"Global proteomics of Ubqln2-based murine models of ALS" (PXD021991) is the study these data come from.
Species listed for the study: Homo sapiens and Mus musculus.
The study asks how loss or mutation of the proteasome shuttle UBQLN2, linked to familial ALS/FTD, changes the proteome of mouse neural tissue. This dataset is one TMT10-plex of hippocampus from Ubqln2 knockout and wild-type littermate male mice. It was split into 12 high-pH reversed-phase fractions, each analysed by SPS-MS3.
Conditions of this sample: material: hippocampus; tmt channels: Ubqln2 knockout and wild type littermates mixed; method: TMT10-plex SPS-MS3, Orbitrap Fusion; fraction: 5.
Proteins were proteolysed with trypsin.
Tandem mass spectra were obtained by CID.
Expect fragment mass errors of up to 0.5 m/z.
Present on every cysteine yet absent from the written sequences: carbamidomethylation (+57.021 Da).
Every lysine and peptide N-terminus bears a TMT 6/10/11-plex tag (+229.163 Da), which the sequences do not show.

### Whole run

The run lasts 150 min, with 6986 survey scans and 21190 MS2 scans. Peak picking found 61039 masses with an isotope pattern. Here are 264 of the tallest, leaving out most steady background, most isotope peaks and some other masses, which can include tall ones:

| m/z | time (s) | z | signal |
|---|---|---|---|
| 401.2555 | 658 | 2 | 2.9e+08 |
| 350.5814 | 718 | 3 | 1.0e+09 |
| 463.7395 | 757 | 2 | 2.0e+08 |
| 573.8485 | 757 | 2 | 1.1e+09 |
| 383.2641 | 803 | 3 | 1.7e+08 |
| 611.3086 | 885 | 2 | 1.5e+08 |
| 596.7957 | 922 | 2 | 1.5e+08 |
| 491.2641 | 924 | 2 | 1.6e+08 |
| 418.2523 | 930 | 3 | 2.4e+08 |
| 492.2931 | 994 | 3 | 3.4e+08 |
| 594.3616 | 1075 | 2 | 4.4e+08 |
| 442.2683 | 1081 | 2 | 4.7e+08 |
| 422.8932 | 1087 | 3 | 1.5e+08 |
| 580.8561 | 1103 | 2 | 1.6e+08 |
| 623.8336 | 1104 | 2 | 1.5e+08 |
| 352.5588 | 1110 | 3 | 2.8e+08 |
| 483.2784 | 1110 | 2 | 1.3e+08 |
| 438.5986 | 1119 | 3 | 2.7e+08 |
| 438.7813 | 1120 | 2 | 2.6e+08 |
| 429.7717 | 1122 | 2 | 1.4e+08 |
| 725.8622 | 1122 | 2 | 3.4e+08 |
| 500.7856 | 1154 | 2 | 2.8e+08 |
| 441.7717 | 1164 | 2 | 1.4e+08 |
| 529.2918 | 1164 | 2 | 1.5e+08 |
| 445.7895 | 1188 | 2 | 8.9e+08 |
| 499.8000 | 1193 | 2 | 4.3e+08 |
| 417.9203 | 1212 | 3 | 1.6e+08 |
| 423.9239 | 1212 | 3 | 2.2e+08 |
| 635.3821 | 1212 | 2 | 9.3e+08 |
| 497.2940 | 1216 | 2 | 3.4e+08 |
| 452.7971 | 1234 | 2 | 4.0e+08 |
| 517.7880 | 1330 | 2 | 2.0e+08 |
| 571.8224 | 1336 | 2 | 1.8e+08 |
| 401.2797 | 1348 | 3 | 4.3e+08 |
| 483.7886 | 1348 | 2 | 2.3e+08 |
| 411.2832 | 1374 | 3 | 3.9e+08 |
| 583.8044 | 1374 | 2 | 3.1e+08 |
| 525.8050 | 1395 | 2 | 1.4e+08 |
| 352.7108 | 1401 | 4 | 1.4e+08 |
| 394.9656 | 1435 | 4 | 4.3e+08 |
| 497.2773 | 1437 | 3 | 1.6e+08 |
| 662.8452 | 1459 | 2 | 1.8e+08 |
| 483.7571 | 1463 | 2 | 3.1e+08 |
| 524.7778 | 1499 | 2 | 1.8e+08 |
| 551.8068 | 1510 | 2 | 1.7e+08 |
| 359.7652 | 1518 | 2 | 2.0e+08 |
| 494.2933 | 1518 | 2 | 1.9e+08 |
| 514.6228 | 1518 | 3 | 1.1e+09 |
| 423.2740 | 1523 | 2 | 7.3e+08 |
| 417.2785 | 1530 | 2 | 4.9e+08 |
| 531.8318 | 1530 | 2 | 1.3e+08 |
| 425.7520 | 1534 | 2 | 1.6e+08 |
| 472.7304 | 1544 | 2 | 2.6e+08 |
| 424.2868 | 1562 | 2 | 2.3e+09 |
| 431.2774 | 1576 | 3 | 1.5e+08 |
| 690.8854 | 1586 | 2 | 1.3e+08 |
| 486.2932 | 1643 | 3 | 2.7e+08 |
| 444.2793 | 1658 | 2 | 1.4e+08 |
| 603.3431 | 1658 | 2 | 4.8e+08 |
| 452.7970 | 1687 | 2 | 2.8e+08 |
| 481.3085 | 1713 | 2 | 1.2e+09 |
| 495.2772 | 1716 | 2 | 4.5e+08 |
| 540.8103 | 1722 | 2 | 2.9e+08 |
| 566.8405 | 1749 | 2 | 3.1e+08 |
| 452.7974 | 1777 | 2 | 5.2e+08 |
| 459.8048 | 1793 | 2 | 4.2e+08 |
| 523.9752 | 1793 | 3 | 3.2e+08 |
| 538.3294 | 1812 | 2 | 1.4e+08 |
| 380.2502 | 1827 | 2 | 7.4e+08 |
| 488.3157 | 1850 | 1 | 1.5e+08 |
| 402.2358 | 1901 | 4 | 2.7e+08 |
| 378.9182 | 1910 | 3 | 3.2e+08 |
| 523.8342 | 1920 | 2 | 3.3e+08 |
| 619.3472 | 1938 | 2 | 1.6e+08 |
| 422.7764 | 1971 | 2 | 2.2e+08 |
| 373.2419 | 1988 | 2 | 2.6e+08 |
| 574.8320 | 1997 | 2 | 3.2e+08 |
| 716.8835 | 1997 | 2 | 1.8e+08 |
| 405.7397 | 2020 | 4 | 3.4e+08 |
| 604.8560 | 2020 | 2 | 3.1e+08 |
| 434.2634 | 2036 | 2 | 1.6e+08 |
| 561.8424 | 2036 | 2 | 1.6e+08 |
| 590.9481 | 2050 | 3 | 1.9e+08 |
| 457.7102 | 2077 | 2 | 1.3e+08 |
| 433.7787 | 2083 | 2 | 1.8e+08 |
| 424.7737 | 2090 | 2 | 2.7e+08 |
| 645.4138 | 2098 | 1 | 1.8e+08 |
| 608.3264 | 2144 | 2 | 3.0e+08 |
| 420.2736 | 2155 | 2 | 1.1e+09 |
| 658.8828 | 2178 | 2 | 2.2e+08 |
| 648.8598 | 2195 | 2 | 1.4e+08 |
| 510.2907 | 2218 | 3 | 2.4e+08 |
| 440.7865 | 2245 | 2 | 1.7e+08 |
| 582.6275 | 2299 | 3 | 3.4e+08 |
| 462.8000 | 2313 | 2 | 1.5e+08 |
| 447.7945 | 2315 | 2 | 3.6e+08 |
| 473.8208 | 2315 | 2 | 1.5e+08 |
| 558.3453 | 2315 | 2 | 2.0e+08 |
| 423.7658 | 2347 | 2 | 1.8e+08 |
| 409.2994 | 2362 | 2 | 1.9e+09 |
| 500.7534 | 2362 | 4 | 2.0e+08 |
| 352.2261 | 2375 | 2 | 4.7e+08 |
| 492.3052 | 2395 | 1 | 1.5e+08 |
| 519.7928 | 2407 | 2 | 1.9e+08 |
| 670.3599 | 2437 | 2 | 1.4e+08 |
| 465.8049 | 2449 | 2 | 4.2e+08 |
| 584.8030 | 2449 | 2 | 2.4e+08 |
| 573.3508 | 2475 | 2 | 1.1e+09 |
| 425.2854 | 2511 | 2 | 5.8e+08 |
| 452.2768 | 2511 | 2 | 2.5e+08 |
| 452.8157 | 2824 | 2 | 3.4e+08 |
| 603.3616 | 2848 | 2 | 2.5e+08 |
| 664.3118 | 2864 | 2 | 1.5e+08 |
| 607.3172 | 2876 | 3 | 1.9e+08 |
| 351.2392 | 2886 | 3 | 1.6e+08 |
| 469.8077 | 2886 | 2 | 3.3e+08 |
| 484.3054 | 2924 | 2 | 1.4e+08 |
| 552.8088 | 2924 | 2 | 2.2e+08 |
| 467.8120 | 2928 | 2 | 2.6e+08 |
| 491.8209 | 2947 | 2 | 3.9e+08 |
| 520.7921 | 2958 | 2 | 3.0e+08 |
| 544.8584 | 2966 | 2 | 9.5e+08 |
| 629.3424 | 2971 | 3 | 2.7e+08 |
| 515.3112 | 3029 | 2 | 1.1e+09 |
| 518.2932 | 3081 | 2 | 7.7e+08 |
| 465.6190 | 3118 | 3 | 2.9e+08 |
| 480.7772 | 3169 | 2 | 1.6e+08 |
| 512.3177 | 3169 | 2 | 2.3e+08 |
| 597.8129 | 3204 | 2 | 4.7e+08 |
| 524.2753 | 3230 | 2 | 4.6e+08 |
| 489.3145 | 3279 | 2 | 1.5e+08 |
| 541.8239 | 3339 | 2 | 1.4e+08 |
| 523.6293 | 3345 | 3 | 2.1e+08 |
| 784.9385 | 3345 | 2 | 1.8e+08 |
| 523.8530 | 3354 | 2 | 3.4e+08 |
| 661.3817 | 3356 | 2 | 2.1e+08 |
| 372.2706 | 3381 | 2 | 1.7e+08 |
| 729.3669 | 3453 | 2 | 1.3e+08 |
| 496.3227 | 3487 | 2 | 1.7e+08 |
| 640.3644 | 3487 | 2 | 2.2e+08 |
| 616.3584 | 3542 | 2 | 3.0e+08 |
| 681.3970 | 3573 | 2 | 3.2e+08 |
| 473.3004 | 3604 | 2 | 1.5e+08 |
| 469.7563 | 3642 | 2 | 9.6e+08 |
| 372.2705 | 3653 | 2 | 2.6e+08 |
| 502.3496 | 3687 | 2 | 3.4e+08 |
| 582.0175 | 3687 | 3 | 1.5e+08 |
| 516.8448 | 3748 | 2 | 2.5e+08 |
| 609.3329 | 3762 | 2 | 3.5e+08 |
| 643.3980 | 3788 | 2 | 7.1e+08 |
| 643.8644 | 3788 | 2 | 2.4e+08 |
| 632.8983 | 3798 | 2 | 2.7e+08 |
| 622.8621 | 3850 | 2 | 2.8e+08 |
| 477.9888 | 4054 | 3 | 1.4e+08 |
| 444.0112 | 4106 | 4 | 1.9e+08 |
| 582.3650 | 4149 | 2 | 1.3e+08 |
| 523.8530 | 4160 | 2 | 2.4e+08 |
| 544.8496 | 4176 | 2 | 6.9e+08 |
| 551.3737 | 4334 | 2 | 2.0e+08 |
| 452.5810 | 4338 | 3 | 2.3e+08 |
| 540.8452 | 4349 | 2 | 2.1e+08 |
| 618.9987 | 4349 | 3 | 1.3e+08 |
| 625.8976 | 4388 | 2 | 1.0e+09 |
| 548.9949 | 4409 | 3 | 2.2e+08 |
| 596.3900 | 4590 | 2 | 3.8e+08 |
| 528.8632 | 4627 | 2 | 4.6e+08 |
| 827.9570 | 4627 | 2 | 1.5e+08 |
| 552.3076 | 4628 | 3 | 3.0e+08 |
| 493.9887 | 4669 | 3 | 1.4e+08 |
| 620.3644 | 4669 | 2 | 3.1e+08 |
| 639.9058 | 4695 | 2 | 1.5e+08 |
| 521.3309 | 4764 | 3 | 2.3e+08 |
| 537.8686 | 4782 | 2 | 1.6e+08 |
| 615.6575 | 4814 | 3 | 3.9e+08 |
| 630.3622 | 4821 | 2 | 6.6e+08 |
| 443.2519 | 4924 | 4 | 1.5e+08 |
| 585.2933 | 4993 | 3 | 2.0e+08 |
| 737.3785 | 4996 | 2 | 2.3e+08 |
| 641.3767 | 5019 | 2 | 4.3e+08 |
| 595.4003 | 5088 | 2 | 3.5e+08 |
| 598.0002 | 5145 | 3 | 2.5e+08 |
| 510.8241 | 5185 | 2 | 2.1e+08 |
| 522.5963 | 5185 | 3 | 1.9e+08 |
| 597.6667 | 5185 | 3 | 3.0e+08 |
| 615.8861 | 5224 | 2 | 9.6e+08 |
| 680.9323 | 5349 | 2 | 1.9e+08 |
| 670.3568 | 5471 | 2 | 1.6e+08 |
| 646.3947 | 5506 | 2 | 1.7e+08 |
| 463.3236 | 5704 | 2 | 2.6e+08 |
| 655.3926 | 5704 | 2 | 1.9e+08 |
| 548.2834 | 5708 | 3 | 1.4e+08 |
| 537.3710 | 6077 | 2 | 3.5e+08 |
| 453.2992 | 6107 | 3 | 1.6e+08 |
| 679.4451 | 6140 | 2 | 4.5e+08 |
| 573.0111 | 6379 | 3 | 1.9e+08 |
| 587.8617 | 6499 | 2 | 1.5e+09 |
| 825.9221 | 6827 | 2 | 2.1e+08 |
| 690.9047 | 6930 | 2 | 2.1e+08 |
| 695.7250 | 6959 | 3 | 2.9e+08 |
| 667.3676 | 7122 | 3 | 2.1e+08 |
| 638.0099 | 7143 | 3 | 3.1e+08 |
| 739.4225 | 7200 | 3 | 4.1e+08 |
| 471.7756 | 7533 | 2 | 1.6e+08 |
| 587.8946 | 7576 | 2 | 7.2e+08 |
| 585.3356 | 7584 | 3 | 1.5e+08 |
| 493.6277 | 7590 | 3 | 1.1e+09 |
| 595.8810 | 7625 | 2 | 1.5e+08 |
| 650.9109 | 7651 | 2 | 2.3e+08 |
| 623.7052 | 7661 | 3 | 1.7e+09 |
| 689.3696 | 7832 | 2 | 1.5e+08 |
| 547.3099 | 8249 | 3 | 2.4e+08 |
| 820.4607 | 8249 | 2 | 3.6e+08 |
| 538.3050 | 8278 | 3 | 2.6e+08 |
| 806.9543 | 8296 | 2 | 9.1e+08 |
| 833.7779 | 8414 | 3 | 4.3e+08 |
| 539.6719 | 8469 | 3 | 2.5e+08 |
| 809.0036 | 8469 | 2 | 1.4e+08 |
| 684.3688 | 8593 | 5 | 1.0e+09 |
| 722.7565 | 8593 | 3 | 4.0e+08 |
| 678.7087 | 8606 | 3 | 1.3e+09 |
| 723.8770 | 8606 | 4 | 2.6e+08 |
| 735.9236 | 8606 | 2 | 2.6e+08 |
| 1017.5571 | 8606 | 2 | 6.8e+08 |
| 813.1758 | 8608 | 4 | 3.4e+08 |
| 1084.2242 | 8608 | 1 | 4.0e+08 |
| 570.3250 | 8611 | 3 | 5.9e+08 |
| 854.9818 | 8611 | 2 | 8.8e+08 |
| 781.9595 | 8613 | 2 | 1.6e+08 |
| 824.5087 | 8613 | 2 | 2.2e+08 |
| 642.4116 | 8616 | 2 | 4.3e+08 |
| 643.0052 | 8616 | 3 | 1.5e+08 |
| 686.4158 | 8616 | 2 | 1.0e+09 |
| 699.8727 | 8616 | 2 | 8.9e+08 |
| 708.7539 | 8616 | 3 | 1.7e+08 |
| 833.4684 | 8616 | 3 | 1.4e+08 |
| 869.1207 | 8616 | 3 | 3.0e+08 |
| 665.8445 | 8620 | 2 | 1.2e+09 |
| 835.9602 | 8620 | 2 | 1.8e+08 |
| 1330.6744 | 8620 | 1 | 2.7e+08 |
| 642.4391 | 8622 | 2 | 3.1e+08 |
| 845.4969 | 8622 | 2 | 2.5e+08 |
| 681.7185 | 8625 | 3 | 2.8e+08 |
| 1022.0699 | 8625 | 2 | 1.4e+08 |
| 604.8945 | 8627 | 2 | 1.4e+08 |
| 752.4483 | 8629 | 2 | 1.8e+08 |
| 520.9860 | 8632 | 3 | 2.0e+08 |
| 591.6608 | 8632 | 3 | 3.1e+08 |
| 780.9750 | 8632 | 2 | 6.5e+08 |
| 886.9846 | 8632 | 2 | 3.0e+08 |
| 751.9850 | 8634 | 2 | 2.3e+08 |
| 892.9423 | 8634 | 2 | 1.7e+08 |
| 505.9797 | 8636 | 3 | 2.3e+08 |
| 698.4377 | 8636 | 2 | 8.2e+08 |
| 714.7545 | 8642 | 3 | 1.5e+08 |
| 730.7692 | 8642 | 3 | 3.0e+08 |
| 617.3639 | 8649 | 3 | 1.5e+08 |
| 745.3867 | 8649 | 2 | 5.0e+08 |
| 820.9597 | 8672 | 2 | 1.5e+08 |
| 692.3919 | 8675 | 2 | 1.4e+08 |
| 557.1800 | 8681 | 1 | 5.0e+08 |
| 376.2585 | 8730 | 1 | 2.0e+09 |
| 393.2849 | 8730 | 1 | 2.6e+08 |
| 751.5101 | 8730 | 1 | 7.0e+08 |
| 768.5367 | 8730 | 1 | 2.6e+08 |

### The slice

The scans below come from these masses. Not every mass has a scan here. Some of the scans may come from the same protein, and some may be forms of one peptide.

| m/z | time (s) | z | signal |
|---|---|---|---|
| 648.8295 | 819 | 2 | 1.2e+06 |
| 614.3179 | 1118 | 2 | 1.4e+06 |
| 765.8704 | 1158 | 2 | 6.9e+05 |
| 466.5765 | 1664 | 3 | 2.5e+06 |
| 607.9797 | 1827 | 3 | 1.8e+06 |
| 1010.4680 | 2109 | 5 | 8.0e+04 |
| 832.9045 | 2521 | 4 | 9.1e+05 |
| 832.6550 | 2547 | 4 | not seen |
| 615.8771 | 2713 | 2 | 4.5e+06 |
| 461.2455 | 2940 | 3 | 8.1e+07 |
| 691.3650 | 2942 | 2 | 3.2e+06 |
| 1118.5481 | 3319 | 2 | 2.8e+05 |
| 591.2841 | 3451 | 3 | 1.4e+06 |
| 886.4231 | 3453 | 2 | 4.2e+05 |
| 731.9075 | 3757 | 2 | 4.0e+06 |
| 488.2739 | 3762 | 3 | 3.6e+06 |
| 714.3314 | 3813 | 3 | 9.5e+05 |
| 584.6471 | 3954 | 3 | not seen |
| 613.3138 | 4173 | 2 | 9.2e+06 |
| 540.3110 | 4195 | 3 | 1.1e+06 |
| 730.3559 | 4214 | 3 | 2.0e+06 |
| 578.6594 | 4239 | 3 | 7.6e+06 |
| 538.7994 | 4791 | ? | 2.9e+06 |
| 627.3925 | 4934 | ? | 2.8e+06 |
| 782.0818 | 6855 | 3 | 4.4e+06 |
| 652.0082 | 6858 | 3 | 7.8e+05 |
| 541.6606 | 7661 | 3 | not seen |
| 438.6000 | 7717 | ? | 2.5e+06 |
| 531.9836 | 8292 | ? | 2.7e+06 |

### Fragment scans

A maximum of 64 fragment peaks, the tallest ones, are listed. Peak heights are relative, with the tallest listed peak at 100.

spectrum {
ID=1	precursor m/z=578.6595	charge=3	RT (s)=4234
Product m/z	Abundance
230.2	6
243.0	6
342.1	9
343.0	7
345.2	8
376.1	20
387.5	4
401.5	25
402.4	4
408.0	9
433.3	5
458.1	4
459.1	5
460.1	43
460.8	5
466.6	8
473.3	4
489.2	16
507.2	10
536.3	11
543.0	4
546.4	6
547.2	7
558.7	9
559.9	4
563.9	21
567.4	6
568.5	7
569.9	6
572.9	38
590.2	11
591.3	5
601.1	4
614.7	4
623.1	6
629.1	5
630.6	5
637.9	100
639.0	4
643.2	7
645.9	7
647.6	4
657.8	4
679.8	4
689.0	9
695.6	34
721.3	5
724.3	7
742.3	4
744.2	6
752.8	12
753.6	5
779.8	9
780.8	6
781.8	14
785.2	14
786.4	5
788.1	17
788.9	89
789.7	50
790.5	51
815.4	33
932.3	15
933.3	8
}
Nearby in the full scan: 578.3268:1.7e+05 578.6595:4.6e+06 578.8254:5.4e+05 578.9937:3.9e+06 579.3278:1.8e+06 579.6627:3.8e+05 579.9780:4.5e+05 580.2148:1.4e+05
Candidate: DDSVRPNMTLK
Probability: 0.99
From: Intermembrane lipid transfer protein VPS13C (Vps13c, Q8BX70)
Ions assigned:
y1: 376.1
y2: 489.2
y3: 590.2
y4: 721.3
y6: 932.3
y6++: 466.6
y9++: 637.9
y10++: 695.6
b1: 345.2
b2: 460.1
b3: 547.2
b5++: 401.5
b7++: 507.2
b10++: 679.8
b5-NH3: 785.2
y3 iso1: 591.3
b5-NH3 iso1: 786.4
y6 iso1: 933.3

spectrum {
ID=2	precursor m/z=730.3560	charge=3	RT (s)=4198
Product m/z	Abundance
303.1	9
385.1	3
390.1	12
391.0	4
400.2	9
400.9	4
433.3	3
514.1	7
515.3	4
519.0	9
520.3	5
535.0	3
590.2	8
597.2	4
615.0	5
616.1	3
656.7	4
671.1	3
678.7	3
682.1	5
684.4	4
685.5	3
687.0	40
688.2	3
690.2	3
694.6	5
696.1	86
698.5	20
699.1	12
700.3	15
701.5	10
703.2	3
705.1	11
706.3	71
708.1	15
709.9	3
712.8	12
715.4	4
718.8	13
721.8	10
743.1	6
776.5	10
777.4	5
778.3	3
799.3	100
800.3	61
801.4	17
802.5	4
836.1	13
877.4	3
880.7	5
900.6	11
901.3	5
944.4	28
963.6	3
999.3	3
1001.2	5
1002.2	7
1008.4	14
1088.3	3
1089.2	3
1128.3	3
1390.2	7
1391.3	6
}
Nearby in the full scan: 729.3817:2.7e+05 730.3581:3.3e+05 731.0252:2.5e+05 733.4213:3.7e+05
Candidate: NAGDLVPATDETADAESGAR
Probability: 0.90
From: CDKN2A-interacting protein (Cdkn2aip, Q8BI72)
Ions assigned:
y3: 303.1
y4: 390.1
y5: 519.0
y6: 590.2
y7: 705.1
y8: 776.5
y9: 877.4
y14++: 696.1
b5: 700.3
b6: 799.3
b6++: 400.2
b11++: 656.7
b15++: 836.1
b16++: 900.6
b17++: 944.4
b19++: 1008.4
b12-H2O++: 698.5
y4 iso1: 391.0
y8 iso1: 777.4

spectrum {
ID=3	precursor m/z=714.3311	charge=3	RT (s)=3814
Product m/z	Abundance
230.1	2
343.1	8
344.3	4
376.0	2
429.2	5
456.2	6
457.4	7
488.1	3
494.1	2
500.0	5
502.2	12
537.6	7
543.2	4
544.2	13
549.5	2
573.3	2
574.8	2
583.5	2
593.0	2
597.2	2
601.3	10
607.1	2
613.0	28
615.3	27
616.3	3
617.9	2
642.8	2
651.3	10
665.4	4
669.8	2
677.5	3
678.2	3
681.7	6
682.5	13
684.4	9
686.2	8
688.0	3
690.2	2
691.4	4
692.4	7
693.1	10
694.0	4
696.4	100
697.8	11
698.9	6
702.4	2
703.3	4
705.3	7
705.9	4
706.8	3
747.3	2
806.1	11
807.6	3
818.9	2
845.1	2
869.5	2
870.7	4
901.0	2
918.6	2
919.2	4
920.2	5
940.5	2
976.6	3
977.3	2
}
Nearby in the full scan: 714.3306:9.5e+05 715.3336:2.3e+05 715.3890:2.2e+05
Candidate: no reliable match

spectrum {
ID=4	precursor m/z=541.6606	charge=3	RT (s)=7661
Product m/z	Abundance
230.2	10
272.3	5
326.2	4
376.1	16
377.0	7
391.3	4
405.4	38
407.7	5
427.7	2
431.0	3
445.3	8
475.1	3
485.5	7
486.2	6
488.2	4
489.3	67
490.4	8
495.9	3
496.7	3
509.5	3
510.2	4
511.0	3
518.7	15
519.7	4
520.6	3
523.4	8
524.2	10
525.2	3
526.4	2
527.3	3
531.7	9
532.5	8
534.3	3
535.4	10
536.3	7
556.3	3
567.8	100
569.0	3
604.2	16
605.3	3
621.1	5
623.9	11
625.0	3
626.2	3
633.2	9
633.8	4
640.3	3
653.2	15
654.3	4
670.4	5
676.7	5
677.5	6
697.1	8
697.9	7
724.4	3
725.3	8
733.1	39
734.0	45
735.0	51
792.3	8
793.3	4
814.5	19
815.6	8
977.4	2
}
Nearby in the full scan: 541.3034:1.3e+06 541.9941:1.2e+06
Candidate: FFERPLDLK
Probability: 0.99
From: TBC1 domain family member 8B (Tbc1d8b, A3KGB4)
Ions assigned:
y1: 376.1
y2: 489.3
y3: 604.2
y5: 814.5
y5++: 407.7
y8++: 623.9
b2: 524.2
b3: 653.2
b4++: 405.4
b6++: 510.2
b7++: 567.8
y2 iso1: 490.4
b2 iso1: 525.2
y3 iso1: 605.3
b3 iso1: 654.3
y5 iso1: 815.6

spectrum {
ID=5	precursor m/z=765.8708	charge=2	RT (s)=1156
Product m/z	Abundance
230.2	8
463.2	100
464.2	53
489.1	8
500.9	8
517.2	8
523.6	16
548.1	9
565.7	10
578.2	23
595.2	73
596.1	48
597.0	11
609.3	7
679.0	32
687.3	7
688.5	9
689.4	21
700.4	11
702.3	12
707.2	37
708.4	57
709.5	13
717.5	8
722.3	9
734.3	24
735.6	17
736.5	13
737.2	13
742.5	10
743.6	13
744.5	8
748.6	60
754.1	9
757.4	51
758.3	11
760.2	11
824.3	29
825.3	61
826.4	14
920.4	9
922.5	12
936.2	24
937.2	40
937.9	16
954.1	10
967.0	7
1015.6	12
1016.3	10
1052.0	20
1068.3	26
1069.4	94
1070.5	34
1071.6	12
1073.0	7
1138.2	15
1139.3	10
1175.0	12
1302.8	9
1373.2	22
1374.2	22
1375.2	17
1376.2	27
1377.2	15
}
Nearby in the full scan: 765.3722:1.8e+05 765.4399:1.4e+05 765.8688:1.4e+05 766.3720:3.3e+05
Candidate: YSDNDEDSK
Probability: 0.99
From: Lamina-associated polypeptide 2, isoforms beta/delta/epsilon/gamma (Tmpo, Q61029)
Ions assigned:
y2: 463.2
y3: 578.2
y4: 707.2
b3: 595.2
b5: 824.3
b7: 1068.3
y7-H2O++: 517.2
y6 or b6-NH3: 936.2
b8-NH3 or y8: 1138.2

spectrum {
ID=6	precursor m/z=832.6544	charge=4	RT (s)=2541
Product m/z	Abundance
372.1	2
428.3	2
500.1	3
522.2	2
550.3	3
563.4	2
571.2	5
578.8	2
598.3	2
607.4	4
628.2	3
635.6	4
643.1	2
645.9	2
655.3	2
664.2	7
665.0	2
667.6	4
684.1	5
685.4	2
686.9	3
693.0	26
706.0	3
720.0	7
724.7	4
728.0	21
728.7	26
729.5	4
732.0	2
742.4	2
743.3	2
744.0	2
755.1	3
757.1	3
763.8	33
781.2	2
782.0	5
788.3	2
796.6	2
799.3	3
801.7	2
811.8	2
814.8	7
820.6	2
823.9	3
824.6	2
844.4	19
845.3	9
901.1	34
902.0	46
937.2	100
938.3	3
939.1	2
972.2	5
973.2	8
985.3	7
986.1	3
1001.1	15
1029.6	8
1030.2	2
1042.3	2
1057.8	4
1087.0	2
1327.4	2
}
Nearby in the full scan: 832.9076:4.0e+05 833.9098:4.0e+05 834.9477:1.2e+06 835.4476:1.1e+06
Candidate: AAGAAGGGGGEGGGGGGGAANPAGGDSAVAGDEERK
Probability: 0.99
From: Potassium voltage-gated channel subfamily KQT member 3 (Kcnq3, Q8K3F6)
Ions assigned:
y10++: 645.9
y15++: 844.4
y17++: 937.2
y19++: 1001.1
y20++: 1029.6
y30+++: 901.1
b5: 571.2
b7: 685.4
b9: 799.3
b18++: 693.0
b19++: 728.7
b20++: 763.8

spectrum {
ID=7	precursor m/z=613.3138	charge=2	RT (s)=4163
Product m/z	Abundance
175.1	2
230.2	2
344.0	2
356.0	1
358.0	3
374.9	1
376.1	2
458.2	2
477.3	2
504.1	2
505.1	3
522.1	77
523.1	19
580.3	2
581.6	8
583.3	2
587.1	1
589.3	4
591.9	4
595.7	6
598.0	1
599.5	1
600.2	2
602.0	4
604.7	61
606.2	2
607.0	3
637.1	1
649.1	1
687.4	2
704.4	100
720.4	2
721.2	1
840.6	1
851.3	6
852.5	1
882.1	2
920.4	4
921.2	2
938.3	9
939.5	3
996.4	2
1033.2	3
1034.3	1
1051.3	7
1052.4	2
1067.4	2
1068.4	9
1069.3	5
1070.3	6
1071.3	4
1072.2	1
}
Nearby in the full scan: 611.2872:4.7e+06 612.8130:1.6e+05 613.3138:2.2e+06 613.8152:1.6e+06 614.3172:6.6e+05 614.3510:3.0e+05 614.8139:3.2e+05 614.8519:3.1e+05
Candidate: NNMDFSIR
Probability: 0.99
From: Tyrosine-protein phosphatase non-receptor type substrate 1 (Sirpa, P97797) (or a close relative)
Ions assigned:
y4: 522.1
b2: 458.2
b3: 589.3
b4: 704.4
b5: 851.3
b6: 938.3
b7: 1051.3
y4-NH3: 505.1
b6-H2O: 920.4
y4 iso1: 523.1
b6-H2O iso1: 921.2
b6 iso1: 939.5
b7 iso1: 1052.4

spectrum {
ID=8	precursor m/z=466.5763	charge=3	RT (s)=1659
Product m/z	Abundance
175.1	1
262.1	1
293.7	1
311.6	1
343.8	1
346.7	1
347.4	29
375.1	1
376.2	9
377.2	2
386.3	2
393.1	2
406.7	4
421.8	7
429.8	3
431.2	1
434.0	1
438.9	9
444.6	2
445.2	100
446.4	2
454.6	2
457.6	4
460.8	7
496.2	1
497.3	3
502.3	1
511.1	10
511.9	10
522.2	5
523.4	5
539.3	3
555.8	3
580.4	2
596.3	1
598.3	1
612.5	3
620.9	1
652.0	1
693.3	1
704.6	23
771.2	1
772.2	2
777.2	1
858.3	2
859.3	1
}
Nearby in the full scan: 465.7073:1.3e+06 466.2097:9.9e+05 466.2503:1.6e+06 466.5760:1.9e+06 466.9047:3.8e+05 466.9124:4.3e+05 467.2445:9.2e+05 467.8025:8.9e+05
Candidate: RNNM[+15.9949]DFSIR
Probability: 0.90
From: Tyrosine-protein phosphatase non-receptor type substrate 1 (Sirpa, P97797) (or a close relative)
Ions assigned:
y4: 522.2
b1: 386.3
b5++: 438.9
b6++: 511.9
b7++: 555.8
b8++: 612.5
b5-H2O++: 429.8
precursor-H2O+++: 460.8

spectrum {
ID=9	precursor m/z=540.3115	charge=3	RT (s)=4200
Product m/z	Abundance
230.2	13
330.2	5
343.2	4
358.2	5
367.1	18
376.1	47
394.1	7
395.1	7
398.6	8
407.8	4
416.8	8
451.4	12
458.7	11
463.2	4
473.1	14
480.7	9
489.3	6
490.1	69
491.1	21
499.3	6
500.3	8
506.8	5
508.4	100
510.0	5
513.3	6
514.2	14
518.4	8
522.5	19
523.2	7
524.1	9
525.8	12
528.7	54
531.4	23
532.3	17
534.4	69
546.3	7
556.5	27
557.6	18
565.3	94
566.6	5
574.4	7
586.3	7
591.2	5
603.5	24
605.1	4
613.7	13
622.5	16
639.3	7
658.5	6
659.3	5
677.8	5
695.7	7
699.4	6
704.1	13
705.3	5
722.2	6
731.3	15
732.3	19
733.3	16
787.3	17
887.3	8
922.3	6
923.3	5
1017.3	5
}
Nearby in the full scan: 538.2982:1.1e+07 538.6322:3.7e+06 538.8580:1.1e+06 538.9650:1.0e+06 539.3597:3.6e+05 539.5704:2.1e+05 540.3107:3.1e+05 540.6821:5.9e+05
Candidate: ASASLQNDLNK
Probability: 0.99
From: Abscission/NoCut checkpoint regulator (Zfyve19, Q9DAZ9)
Ions assigned:
y1: 376.1
y2: 490.1
y3: 603.5
y5++: 416.8
y6++: 480.7
b3++: 230.2
b4: 546.3
b5: 659.3
b5++: 330.2
b6: 787.3
b6++: 394.1
b7++: 451.4
b8++: 508.4
b9++: 565.3
b10++: 622.5
y1-H2O: 358.2
y2-NH3: 473.1
y3-NH3: 586.3
b9-H2O++: 556.5
precursor-H2O+++: 534.4
y2 iso1: 491.1

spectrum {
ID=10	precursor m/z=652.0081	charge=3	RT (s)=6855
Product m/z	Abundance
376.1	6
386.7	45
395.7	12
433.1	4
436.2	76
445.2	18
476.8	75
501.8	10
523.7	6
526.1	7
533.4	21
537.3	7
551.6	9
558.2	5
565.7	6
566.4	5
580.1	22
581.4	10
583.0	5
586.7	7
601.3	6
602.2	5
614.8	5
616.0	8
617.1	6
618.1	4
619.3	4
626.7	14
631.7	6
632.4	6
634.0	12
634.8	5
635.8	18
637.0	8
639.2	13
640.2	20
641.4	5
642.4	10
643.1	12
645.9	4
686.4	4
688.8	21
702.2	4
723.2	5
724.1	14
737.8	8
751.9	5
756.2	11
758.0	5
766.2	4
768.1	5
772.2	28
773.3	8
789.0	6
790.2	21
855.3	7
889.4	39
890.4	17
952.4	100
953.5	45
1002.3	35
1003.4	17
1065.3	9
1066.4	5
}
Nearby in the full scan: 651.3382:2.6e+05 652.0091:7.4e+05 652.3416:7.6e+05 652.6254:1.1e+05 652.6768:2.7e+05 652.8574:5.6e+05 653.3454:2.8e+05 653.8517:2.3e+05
Candidate: CPAMTVLPSEIDVHR
Probability: 0.99
From: Plexin-D1 (Plxnd1, Q3UH93)
Ions assigned:
y4: 526.1
y5: 639.2
y7: 855.3
y8: 952.4
y8++: 476.8
y9: 1065.3
y9++: 533.4
b3: 558.2
b5: 790.2
b5++: 395.7
b6: 889.4
b6++: 445.2
b7: 1002.3
b7++: 501.8
b5-H2O or b12++: 772.2
y8 iso1: 953.5
b7 iso1: 1003.4
y9 iso1: 1066.4

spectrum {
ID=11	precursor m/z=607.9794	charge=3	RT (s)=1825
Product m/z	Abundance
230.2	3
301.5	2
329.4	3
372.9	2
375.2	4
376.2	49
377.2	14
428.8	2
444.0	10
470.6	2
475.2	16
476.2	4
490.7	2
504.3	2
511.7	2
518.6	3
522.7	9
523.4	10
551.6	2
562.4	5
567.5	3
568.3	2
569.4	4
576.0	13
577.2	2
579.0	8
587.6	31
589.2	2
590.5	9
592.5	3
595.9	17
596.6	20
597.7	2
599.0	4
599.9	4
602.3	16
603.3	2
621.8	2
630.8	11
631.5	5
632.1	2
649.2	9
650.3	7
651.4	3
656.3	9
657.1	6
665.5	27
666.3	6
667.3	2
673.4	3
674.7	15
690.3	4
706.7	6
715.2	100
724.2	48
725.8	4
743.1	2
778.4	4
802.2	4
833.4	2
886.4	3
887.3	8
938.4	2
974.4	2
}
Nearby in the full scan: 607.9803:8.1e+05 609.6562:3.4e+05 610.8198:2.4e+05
Candidate: DSGPSEGNAESSVK
Probability: 0.99
From: TBC1 domain family member 8B (Tbc1d8b, A3KGB4)
Ions assigned:
y1: 376.2
y2: 475.2
y3: 562.4
y4: 649.2
y5: 778.4
b5: 673.4
b6: 802.2
b9++: 522.7
b10++: 587.6
b11++: 630.8
b12++: 674.7
b13++: 724.2
b12-H2O++: 665.5
b13-H2O++: 715.2
precursor-H2O+++: 602.3
y1 iso1: 377.2
y2 iso1: 476.2

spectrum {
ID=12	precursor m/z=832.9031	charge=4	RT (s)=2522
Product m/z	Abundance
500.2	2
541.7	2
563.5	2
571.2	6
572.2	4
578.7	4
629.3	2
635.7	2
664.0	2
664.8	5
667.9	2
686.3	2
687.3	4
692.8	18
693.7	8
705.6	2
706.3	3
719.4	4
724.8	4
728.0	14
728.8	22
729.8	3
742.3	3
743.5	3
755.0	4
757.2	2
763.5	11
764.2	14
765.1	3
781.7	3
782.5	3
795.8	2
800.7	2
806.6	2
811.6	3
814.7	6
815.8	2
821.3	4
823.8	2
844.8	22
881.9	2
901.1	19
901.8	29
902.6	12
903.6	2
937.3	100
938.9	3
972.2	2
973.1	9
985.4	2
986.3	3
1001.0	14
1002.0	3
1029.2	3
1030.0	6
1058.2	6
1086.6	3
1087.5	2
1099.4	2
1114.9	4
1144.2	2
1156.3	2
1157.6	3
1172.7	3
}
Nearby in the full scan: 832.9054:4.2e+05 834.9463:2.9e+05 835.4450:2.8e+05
Against scan 6, the neutral mass is about 0.99 Da heavier. The peaks in common include that scan's b5, b18++, b19++, b20++, y17++, y20++ and y30+++.
Candidate: AAGAAGGGGGEGGGGGGGAAN[+0.9840]PAGGDSAVAGDEERK
Probability: 0.60
Could also be: AAGAAGGGGGEGGGGGGGAANPAGGDSAVAGDEERK at M+1 (prob. 0.10); something else (prob. 0.30)
From: Potassium voltage-gated channel subfamily KQT member 3 (Kcnq3, Q8K3F6), if the peptide is right
Ions assigned (top candidate):
y17++: 937.3
y18++: 973.1
y20++: 1030.0
y24++: 1144.2
y25++: 1172.7
y30+++: 901.1
b5: 571.2
b8: 742.3
b11: 985.4
b13: 1099.4
b18++: 692.8
b19++: 728.8
b20++: 764.2

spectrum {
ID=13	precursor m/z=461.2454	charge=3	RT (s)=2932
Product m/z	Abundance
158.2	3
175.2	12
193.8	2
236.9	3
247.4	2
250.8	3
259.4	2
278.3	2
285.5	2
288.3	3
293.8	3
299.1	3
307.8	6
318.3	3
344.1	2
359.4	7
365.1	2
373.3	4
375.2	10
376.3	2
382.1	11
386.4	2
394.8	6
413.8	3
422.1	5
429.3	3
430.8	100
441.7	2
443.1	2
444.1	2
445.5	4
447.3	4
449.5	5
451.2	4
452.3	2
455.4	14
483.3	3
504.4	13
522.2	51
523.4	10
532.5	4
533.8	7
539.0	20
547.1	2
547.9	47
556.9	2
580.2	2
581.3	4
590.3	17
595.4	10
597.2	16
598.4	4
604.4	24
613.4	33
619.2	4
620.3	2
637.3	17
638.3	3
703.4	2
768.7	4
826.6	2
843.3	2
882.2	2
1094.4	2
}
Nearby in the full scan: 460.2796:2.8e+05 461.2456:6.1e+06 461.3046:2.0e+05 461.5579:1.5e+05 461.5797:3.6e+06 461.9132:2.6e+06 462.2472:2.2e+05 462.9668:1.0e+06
Against scan 8, this peptide measures about 15.99 Da lighter. The peaks in common include scan 8's y4. Moved by the same mass, divided by the ion's charge: scan 8's b5++ to 430.8, b7++ to 547.9, b8++ to 604.4.
Candidate: RNNMDFSIR
Probability: 0.99
From: Tyrosine-protein phosphatase non-receptor type substrate 1 (Sirpa, P97797) (or a close relative)
Ions assigned:
y1: 175.2
y2: 288.3
y3: 375.2
y4: 522.2
y5: 637.3
y7++: 441.7
b1++: 193.8
b2++: 250.8
b3++: 307.8
b4++: 373.3
b5++: 430.8
b6++: 504.4
b7: 1094.4
b7++: 547.9
b8++: 604.4
b2-NH3: 483.3
b3-NH3: 597.2
b7-H2O++: 539.0
b8-H2O++: 595.4
precursor-H2O+++: 455.4
y3 iso1: 376.3
y4 iso1: 523.4
y5 iso1: 638.3

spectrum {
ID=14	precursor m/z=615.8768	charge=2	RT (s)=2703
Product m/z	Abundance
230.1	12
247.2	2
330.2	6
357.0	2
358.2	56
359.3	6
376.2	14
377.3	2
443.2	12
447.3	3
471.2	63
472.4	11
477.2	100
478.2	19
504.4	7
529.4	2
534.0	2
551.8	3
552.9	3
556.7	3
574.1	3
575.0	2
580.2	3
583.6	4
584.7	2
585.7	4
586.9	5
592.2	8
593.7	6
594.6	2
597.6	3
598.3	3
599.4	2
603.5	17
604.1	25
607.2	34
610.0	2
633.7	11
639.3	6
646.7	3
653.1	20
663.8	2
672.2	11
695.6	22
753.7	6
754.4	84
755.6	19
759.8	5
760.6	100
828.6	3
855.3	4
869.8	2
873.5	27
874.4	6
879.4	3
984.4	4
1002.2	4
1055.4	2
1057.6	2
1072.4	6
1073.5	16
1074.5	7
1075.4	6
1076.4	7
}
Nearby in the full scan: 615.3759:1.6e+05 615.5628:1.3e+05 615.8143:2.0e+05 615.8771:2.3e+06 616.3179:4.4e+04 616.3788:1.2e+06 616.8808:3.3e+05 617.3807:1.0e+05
Candidate: QLPADTK
Probability: 0.99
From: Glutamate receptor ionotropic, kainate 2 (Grik2, P39087)
Ions assigned:
y1: 376.2
y2: 477.2
y3: 592.2
y6: 873.5
b1: 358.2
b2: 471.2
b4: 639.3
b5: 754.4
a1: 330.2
a2: 443.2
precursor-H2O++: 607.2
b1 iso1: 359.3
y1 iso1: 377.3
y2 iso1: 478.2
y6 iso1: 874.4

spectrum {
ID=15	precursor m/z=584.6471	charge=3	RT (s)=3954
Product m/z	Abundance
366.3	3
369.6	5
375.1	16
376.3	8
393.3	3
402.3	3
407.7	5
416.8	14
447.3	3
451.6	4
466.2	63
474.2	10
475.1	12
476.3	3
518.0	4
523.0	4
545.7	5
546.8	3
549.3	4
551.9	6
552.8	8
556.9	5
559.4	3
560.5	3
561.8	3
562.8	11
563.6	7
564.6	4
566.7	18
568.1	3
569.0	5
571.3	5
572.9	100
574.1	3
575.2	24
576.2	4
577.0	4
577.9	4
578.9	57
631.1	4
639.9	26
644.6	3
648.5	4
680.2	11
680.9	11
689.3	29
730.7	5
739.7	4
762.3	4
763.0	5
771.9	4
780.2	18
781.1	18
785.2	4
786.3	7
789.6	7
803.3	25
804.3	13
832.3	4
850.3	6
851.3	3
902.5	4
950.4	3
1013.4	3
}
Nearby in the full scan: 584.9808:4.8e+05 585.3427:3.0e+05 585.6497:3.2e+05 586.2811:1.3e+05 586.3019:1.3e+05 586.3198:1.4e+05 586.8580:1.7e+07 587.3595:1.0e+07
Candidate: GNFNSTVNNTVTVR
Probability: 0.99
From: Dedicator of cytokinesis protein 10 (Dock10, Q8BZN6)
Ions assigned:
y3: 375.1
y4: 474.2
y5: 575.2
y6: 689.3
y7: 803.3
y8: 902.5
y8++: 451.6
y10++: 545.7
b6: 850.3
b7++: 475.1
b10++: 639.9
b6-H2O: 832.3
b7-H2O++: 466.2
b11-H2O++: 680.2
b13-H2O++: 780.2
precursor-H2O+++: 578.9
y5 iso1: 576.2
y7 iso1: 804.3
b6 iso1: 851.3

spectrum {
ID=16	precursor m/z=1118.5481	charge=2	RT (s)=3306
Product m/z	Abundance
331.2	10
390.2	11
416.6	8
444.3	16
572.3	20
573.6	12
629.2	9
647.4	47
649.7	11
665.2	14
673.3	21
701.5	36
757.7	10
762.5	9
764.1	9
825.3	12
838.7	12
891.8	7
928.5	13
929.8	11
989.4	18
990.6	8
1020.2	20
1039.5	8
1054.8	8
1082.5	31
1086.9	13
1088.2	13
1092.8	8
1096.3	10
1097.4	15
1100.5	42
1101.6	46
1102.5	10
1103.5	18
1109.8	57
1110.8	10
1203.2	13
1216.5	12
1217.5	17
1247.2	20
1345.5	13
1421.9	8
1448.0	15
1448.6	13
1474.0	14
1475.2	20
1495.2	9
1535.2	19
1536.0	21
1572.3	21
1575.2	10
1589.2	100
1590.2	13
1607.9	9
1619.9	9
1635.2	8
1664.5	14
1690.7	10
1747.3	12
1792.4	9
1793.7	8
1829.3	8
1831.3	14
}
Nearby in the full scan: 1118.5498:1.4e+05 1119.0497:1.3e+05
Candidate: TIQESSNLNEEDTGVTNR
Probability: 0.99
From: Rho GTPase-activating protein 21 (Arhgap21, Q6DFV3)
Ions assigned:
y3: 390.2
y6: 647.4
y7: 762.5
y9: 1020.2
y13: 1448.6
y15: 1664.5
b1: 331.2
b2: 444.3
b3: 572.3
b4: 701.5
b7: 989.4
b9: 1216.5
b10: 1345.5
b13: 1690.7
a2: 416.6
a4: 673.3
precursor-H2O++: 1109.8
b7 iso1: 990.6

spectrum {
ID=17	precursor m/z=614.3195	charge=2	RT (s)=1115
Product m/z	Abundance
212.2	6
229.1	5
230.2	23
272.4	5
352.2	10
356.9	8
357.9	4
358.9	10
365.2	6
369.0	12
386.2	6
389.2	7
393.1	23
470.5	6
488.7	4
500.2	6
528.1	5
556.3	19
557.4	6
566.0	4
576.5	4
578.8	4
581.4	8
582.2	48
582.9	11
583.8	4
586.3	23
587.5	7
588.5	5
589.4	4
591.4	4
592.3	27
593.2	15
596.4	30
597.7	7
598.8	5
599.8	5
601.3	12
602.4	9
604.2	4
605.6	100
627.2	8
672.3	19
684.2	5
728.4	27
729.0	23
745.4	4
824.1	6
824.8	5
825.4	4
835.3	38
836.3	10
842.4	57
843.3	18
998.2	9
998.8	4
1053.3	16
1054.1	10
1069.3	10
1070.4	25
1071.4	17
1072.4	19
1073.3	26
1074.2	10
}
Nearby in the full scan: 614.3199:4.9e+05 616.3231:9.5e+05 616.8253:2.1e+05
Candidate: YYATNPNR
Probability: 0.99
From: Potassium voltage-gated channel subfamily KQT member 3 (Kcnq3, Q8K3F6)
Ions assigned:
y3: 386.2
y4: 500.2
y5: 601.3
y6: 672.3
y7: 835.3
b1: 393.1
b2: 556.3
b3: 627.2
b4: 728.4
b5: 842.4
b7: 1053.3
b5-NH3: 825.4
a1: 365.2
precursor-H2O++: 605.6
b2 iso1: 557.4
y7 iso1: 836.3
b5 iso1: 843.3

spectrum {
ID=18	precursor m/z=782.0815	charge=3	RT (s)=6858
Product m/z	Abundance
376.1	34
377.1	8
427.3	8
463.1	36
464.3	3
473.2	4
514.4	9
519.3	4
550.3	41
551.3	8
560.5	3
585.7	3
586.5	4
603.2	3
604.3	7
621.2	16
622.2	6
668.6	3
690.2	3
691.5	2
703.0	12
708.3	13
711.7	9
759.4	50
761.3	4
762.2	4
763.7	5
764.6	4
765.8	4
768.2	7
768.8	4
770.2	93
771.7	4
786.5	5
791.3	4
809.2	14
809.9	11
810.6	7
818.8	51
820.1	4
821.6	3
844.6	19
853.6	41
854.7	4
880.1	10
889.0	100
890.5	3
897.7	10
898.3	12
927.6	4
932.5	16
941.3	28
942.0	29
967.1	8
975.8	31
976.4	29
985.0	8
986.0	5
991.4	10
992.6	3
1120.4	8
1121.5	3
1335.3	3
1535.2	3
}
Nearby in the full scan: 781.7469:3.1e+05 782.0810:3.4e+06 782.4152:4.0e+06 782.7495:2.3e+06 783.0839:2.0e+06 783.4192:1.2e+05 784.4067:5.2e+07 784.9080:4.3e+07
Candidate: TTSPDLFESQSLTSASSK
Probability: 0.99
From: Epsin-2 (Epn2, Q8CHU3)
Ions assigned:
y1: 376.1
y2: 463.1
y3: 550.3
y4: 621.2
y5: 708.3
y6: 809.2
b3: 519.3
b7: 991.4
b8: 1120.4
b11++: 711.7
b13++: 818.8
b15++: 898.3
b16++: 941.3
b17++: 985.0
y4-H2O: 603.2
y6-H2O: 791.3
b11-H2O++: 703.0
b12-H2O++: 759.4
b13-H2O++: 809.9
b14-H2O++: 853.6
b15-H2O++: 889.0
b16-H2O++: 932.5
b17-H2O++: 975.8
y1 iso1: 377.1
y2 iso1: 464.3
y3 iso1: 551.3
y4 iso1: 622.2
b8 iso1: 1121.5

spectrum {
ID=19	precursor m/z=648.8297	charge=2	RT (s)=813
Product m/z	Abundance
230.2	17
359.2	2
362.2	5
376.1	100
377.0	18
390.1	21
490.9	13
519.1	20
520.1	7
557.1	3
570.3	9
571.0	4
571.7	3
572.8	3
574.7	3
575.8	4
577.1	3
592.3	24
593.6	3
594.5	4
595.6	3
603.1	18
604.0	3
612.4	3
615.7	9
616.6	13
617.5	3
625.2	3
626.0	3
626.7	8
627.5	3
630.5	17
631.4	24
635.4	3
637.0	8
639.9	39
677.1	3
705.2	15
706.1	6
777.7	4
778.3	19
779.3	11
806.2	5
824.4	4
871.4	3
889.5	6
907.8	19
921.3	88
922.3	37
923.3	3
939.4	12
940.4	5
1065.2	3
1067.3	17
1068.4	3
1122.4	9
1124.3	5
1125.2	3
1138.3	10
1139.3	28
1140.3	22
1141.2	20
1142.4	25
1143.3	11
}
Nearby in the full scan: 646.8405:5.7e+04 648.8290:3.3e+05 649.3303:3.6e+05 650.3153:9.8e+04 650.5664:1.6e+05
Candidate: CEGETDK
Probability: 0.99
From: CDKN2A-interacting protein (Cdkn2aip, Q8BI72)
Ions assigned:
y1: 376.1
y3: 592.3
y5: 778.3
b1: 390.1
b2: 519.1
b4: 705.2
b5: 806.2
b6: 921.3
y1-NH3: 359.2
a1: 362.2
precursor-H2O++: 639.9
y1 iso1: 377.0
b2 iso1: 520.1
b4 iso1: 706.1
y5 iso1: 779.3
b6 iso1: 922.3

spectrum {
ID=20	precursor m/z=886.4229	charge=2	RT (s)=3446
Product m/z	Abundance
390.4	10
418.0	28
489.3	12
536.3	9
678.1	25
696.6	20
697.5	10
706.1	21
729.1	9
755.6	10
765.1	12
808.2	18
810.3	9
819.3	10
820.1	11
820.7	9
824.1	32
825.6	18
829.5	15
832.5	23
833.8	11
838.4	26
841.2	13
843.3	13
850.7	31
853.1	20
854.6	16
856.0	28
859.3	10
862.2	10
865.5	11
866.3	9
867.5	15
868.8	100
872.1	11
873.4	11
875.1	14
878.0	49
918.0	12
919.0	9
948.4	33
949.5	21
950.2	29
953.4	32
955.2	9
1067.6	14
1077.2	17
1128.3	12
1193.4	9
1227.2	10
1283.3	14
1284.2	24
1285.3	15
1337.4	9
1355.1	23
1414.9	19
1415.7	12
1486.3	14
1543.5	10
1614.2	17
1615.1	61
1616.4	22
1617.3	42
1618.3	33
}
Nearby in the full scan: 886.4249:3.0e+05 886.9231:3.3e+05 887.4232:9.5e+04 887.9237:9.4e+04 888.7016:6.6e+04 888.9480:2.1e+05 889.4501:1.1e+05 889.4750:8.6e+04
Candidate: GMAGCIEQCCK
Probability: 0.99
From: Sorting nexin-7 (Snx7, Q9CY18)
Ions assigned:
y2: 536.3
y4: 824.1
y5: 953.4
y8: 1283.3
b2: 418.0
b3: 489.3
b5: 706.1
b6: 819.3
b7: 948.4
y9-NH3: 1337.4
b7 iso1: 949.5

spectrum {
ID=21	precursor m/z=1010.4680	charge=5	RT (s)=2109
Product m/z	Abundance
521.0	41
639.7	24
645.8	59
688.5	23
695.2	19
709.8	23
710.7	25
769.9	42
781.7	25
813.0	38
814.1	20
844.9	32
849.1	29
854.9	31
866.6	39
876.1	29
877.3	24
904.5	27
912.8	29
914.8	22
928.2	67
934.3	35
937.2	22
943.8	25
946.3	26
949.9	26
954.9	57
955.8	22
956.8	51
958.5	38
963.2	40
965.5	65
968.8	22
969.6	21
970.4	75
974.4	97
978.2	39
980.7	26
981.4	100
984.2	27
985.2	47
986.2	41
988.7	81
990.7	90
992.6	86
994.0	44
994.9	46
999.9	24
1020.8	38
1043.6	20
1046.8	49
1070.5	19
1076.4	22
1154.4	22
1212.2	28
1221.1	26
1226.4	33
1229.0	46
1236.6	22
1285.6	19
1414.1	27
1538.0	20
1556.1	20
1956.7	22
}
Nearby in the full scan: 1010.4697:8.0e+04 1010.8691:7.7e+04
Candidate: no confident match

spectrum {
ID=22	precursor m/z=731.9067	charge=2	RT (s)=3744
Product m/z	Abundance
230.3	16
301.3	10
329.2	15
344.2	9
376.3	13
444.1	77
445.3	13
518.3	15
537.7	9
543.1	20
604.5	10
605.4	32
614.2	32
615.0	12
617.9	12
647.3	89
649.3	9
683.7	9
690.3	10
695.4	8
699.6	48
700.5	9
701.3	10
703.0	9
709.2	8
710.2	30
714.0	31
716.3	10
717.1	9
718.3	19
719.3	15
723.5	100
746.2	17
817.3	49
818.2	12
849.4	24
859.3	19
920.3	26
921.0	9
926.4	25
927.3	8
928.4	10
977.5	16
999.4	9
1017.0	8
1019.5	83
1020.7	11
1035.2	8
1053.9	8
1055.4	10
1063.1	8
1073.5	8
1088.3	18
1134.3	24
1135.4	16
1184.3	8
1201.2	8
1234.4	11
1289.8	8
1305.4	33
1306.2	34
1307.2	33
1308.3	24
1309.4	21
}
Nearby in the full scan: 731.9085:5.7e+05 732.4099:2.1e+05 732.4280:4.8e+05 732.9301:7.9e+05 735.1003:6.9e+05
Candidate: VDVAISTSAQSR
Probability: 0.99
From: COMM domain-containing protein 5 (Commd5, Q8R395)
Ions assigned:
y8: 849.4
y9: 920.3
y10: 1019.5
y11: 1134.3
b1: 329.2
b2: 444.1
b3: 543.1
b4: 614.2
b9: 1073.5
b5-H2O: 709.2
b9-H2O: 1055.4
b2 iso1: 445.3
y10 iso1: 1020.7
y11 iso1: 1135.4

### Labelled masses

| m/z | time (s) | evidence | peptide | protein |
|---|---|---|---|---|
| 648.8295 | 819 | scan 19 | CEGETDK | Cdkn2aip |
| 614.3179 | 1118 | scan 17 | YYATNPNR | Kcnq3 |
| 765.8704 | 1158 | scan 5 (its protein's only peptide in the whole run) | YSDNDEDSK | Tmpo (rests on one peptide) |
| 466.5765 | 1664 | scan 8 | RNNM[+15.9949]DFSIR | Sirpa (or a close relative) |
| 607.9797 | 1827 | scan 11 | DSGPSEGNAESSVK | Tbc1d8b |
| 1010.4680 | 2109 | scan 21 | unlabelled | - |
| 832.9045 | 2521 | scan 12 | AAGAAGGGGGEGGGGGGGAAN[+0.9840]PAGGDSAVAGDEERK (uncertain) | Kcnq3, if the peptide is right |
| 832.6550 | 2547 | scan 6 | AAGAAGGGGGEGGGGGGGAANPAGGDSAVAGDEERK | Kcnq3 |
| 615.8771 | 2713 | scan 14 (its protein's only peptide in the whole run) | QLPADTK | Grik2 (rests on one peptide) |
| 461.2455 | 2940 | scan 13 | RNNMDFSIR | Sirpa (or a close relative) |
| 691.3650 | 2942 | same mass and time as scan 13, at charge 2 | RNNMDFSIR | Sirpa (or a close relative) |
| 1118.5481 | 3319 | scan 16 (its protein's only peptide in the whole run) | TIQESSNLNEEDTGVTNR | Arhgap21 (rests on one peptide) |
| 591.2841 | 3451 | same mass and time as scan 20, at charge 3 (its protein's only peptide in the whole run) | GMAGCIEQCCK | Snx7 (rests on one peptide) |
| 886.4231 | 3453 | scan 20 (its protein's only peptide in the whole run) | GMAGCIEQCCK | Snx7 (rests on one peptide) |
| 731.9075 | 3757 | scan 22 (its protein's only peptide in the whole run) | VDVAISTSAQSR | Commd5 (rests on one peptide) |
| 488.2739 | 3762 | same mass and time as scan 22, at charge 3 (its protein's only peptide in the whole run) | VDVAISTSAQSR | Commd5 (rests on one peptide) |
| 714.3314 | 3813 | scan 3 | unlabelled | - |
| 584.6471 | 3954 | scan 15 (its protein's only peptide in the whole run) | GNFNSTVNNTVTVR | Dock10 (rests on one peptide) |
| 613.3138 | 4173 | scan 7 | NNMDFSIR | Sirpa (or a close relative) |
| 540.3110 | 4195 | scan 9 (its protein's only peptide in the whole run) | ASASLQNDLNK | Zfyve19 (rests on one peptide) |
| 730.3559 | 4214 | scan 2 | NAGDLVPATDETADAESGAR | Cdkn2aip |
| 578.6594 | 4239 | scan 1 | DDSVRPNMTLK | Vps13c |
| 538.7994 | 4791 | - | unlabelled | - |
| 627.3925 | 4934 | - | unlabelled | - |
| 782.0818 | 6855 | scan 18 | TTSPDLFESQSLTSASSK | Epn2 |
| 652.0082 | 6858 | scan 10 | CPAMTVLPSEIDVHR | Plxnd1 |
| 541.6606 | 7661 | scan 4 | FFERPLDLK | Tbc1d8b |
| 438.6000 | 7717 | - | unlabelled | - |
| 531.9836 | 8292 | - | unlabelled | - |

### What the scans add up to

- Scans 2 and 19: 2 peptides of CDKN2A-interacting protein (Cdkn2aip, Q8BI72). These scans cover residues 24-30 and 42-61 of its 563 residues.
- Scans 4 and 11: 2 peptides of TBC1 domain family member 8B (Tbc1d8b, A3KGB4). These scans cover residues 1044-1057 and 1089-1097 of its 1114 residues.
- Scans 6 and 17: 2 peptides of Potassium voltage-gated channel subfamily KQT member 3 (Kcnq3, Q8K3F6). These scans cover residues 8-43 and 386-393 of its 873 residues. Scan 12 may belong here too.
- Scans 7, 8 and 13: 2 peptides of Tyrosine-protein phosphatase non-receptor type substrate 1 (Sirpa, P97797). These scans cover residues 99-107 of its 513 residues. Each could also come from a close relative.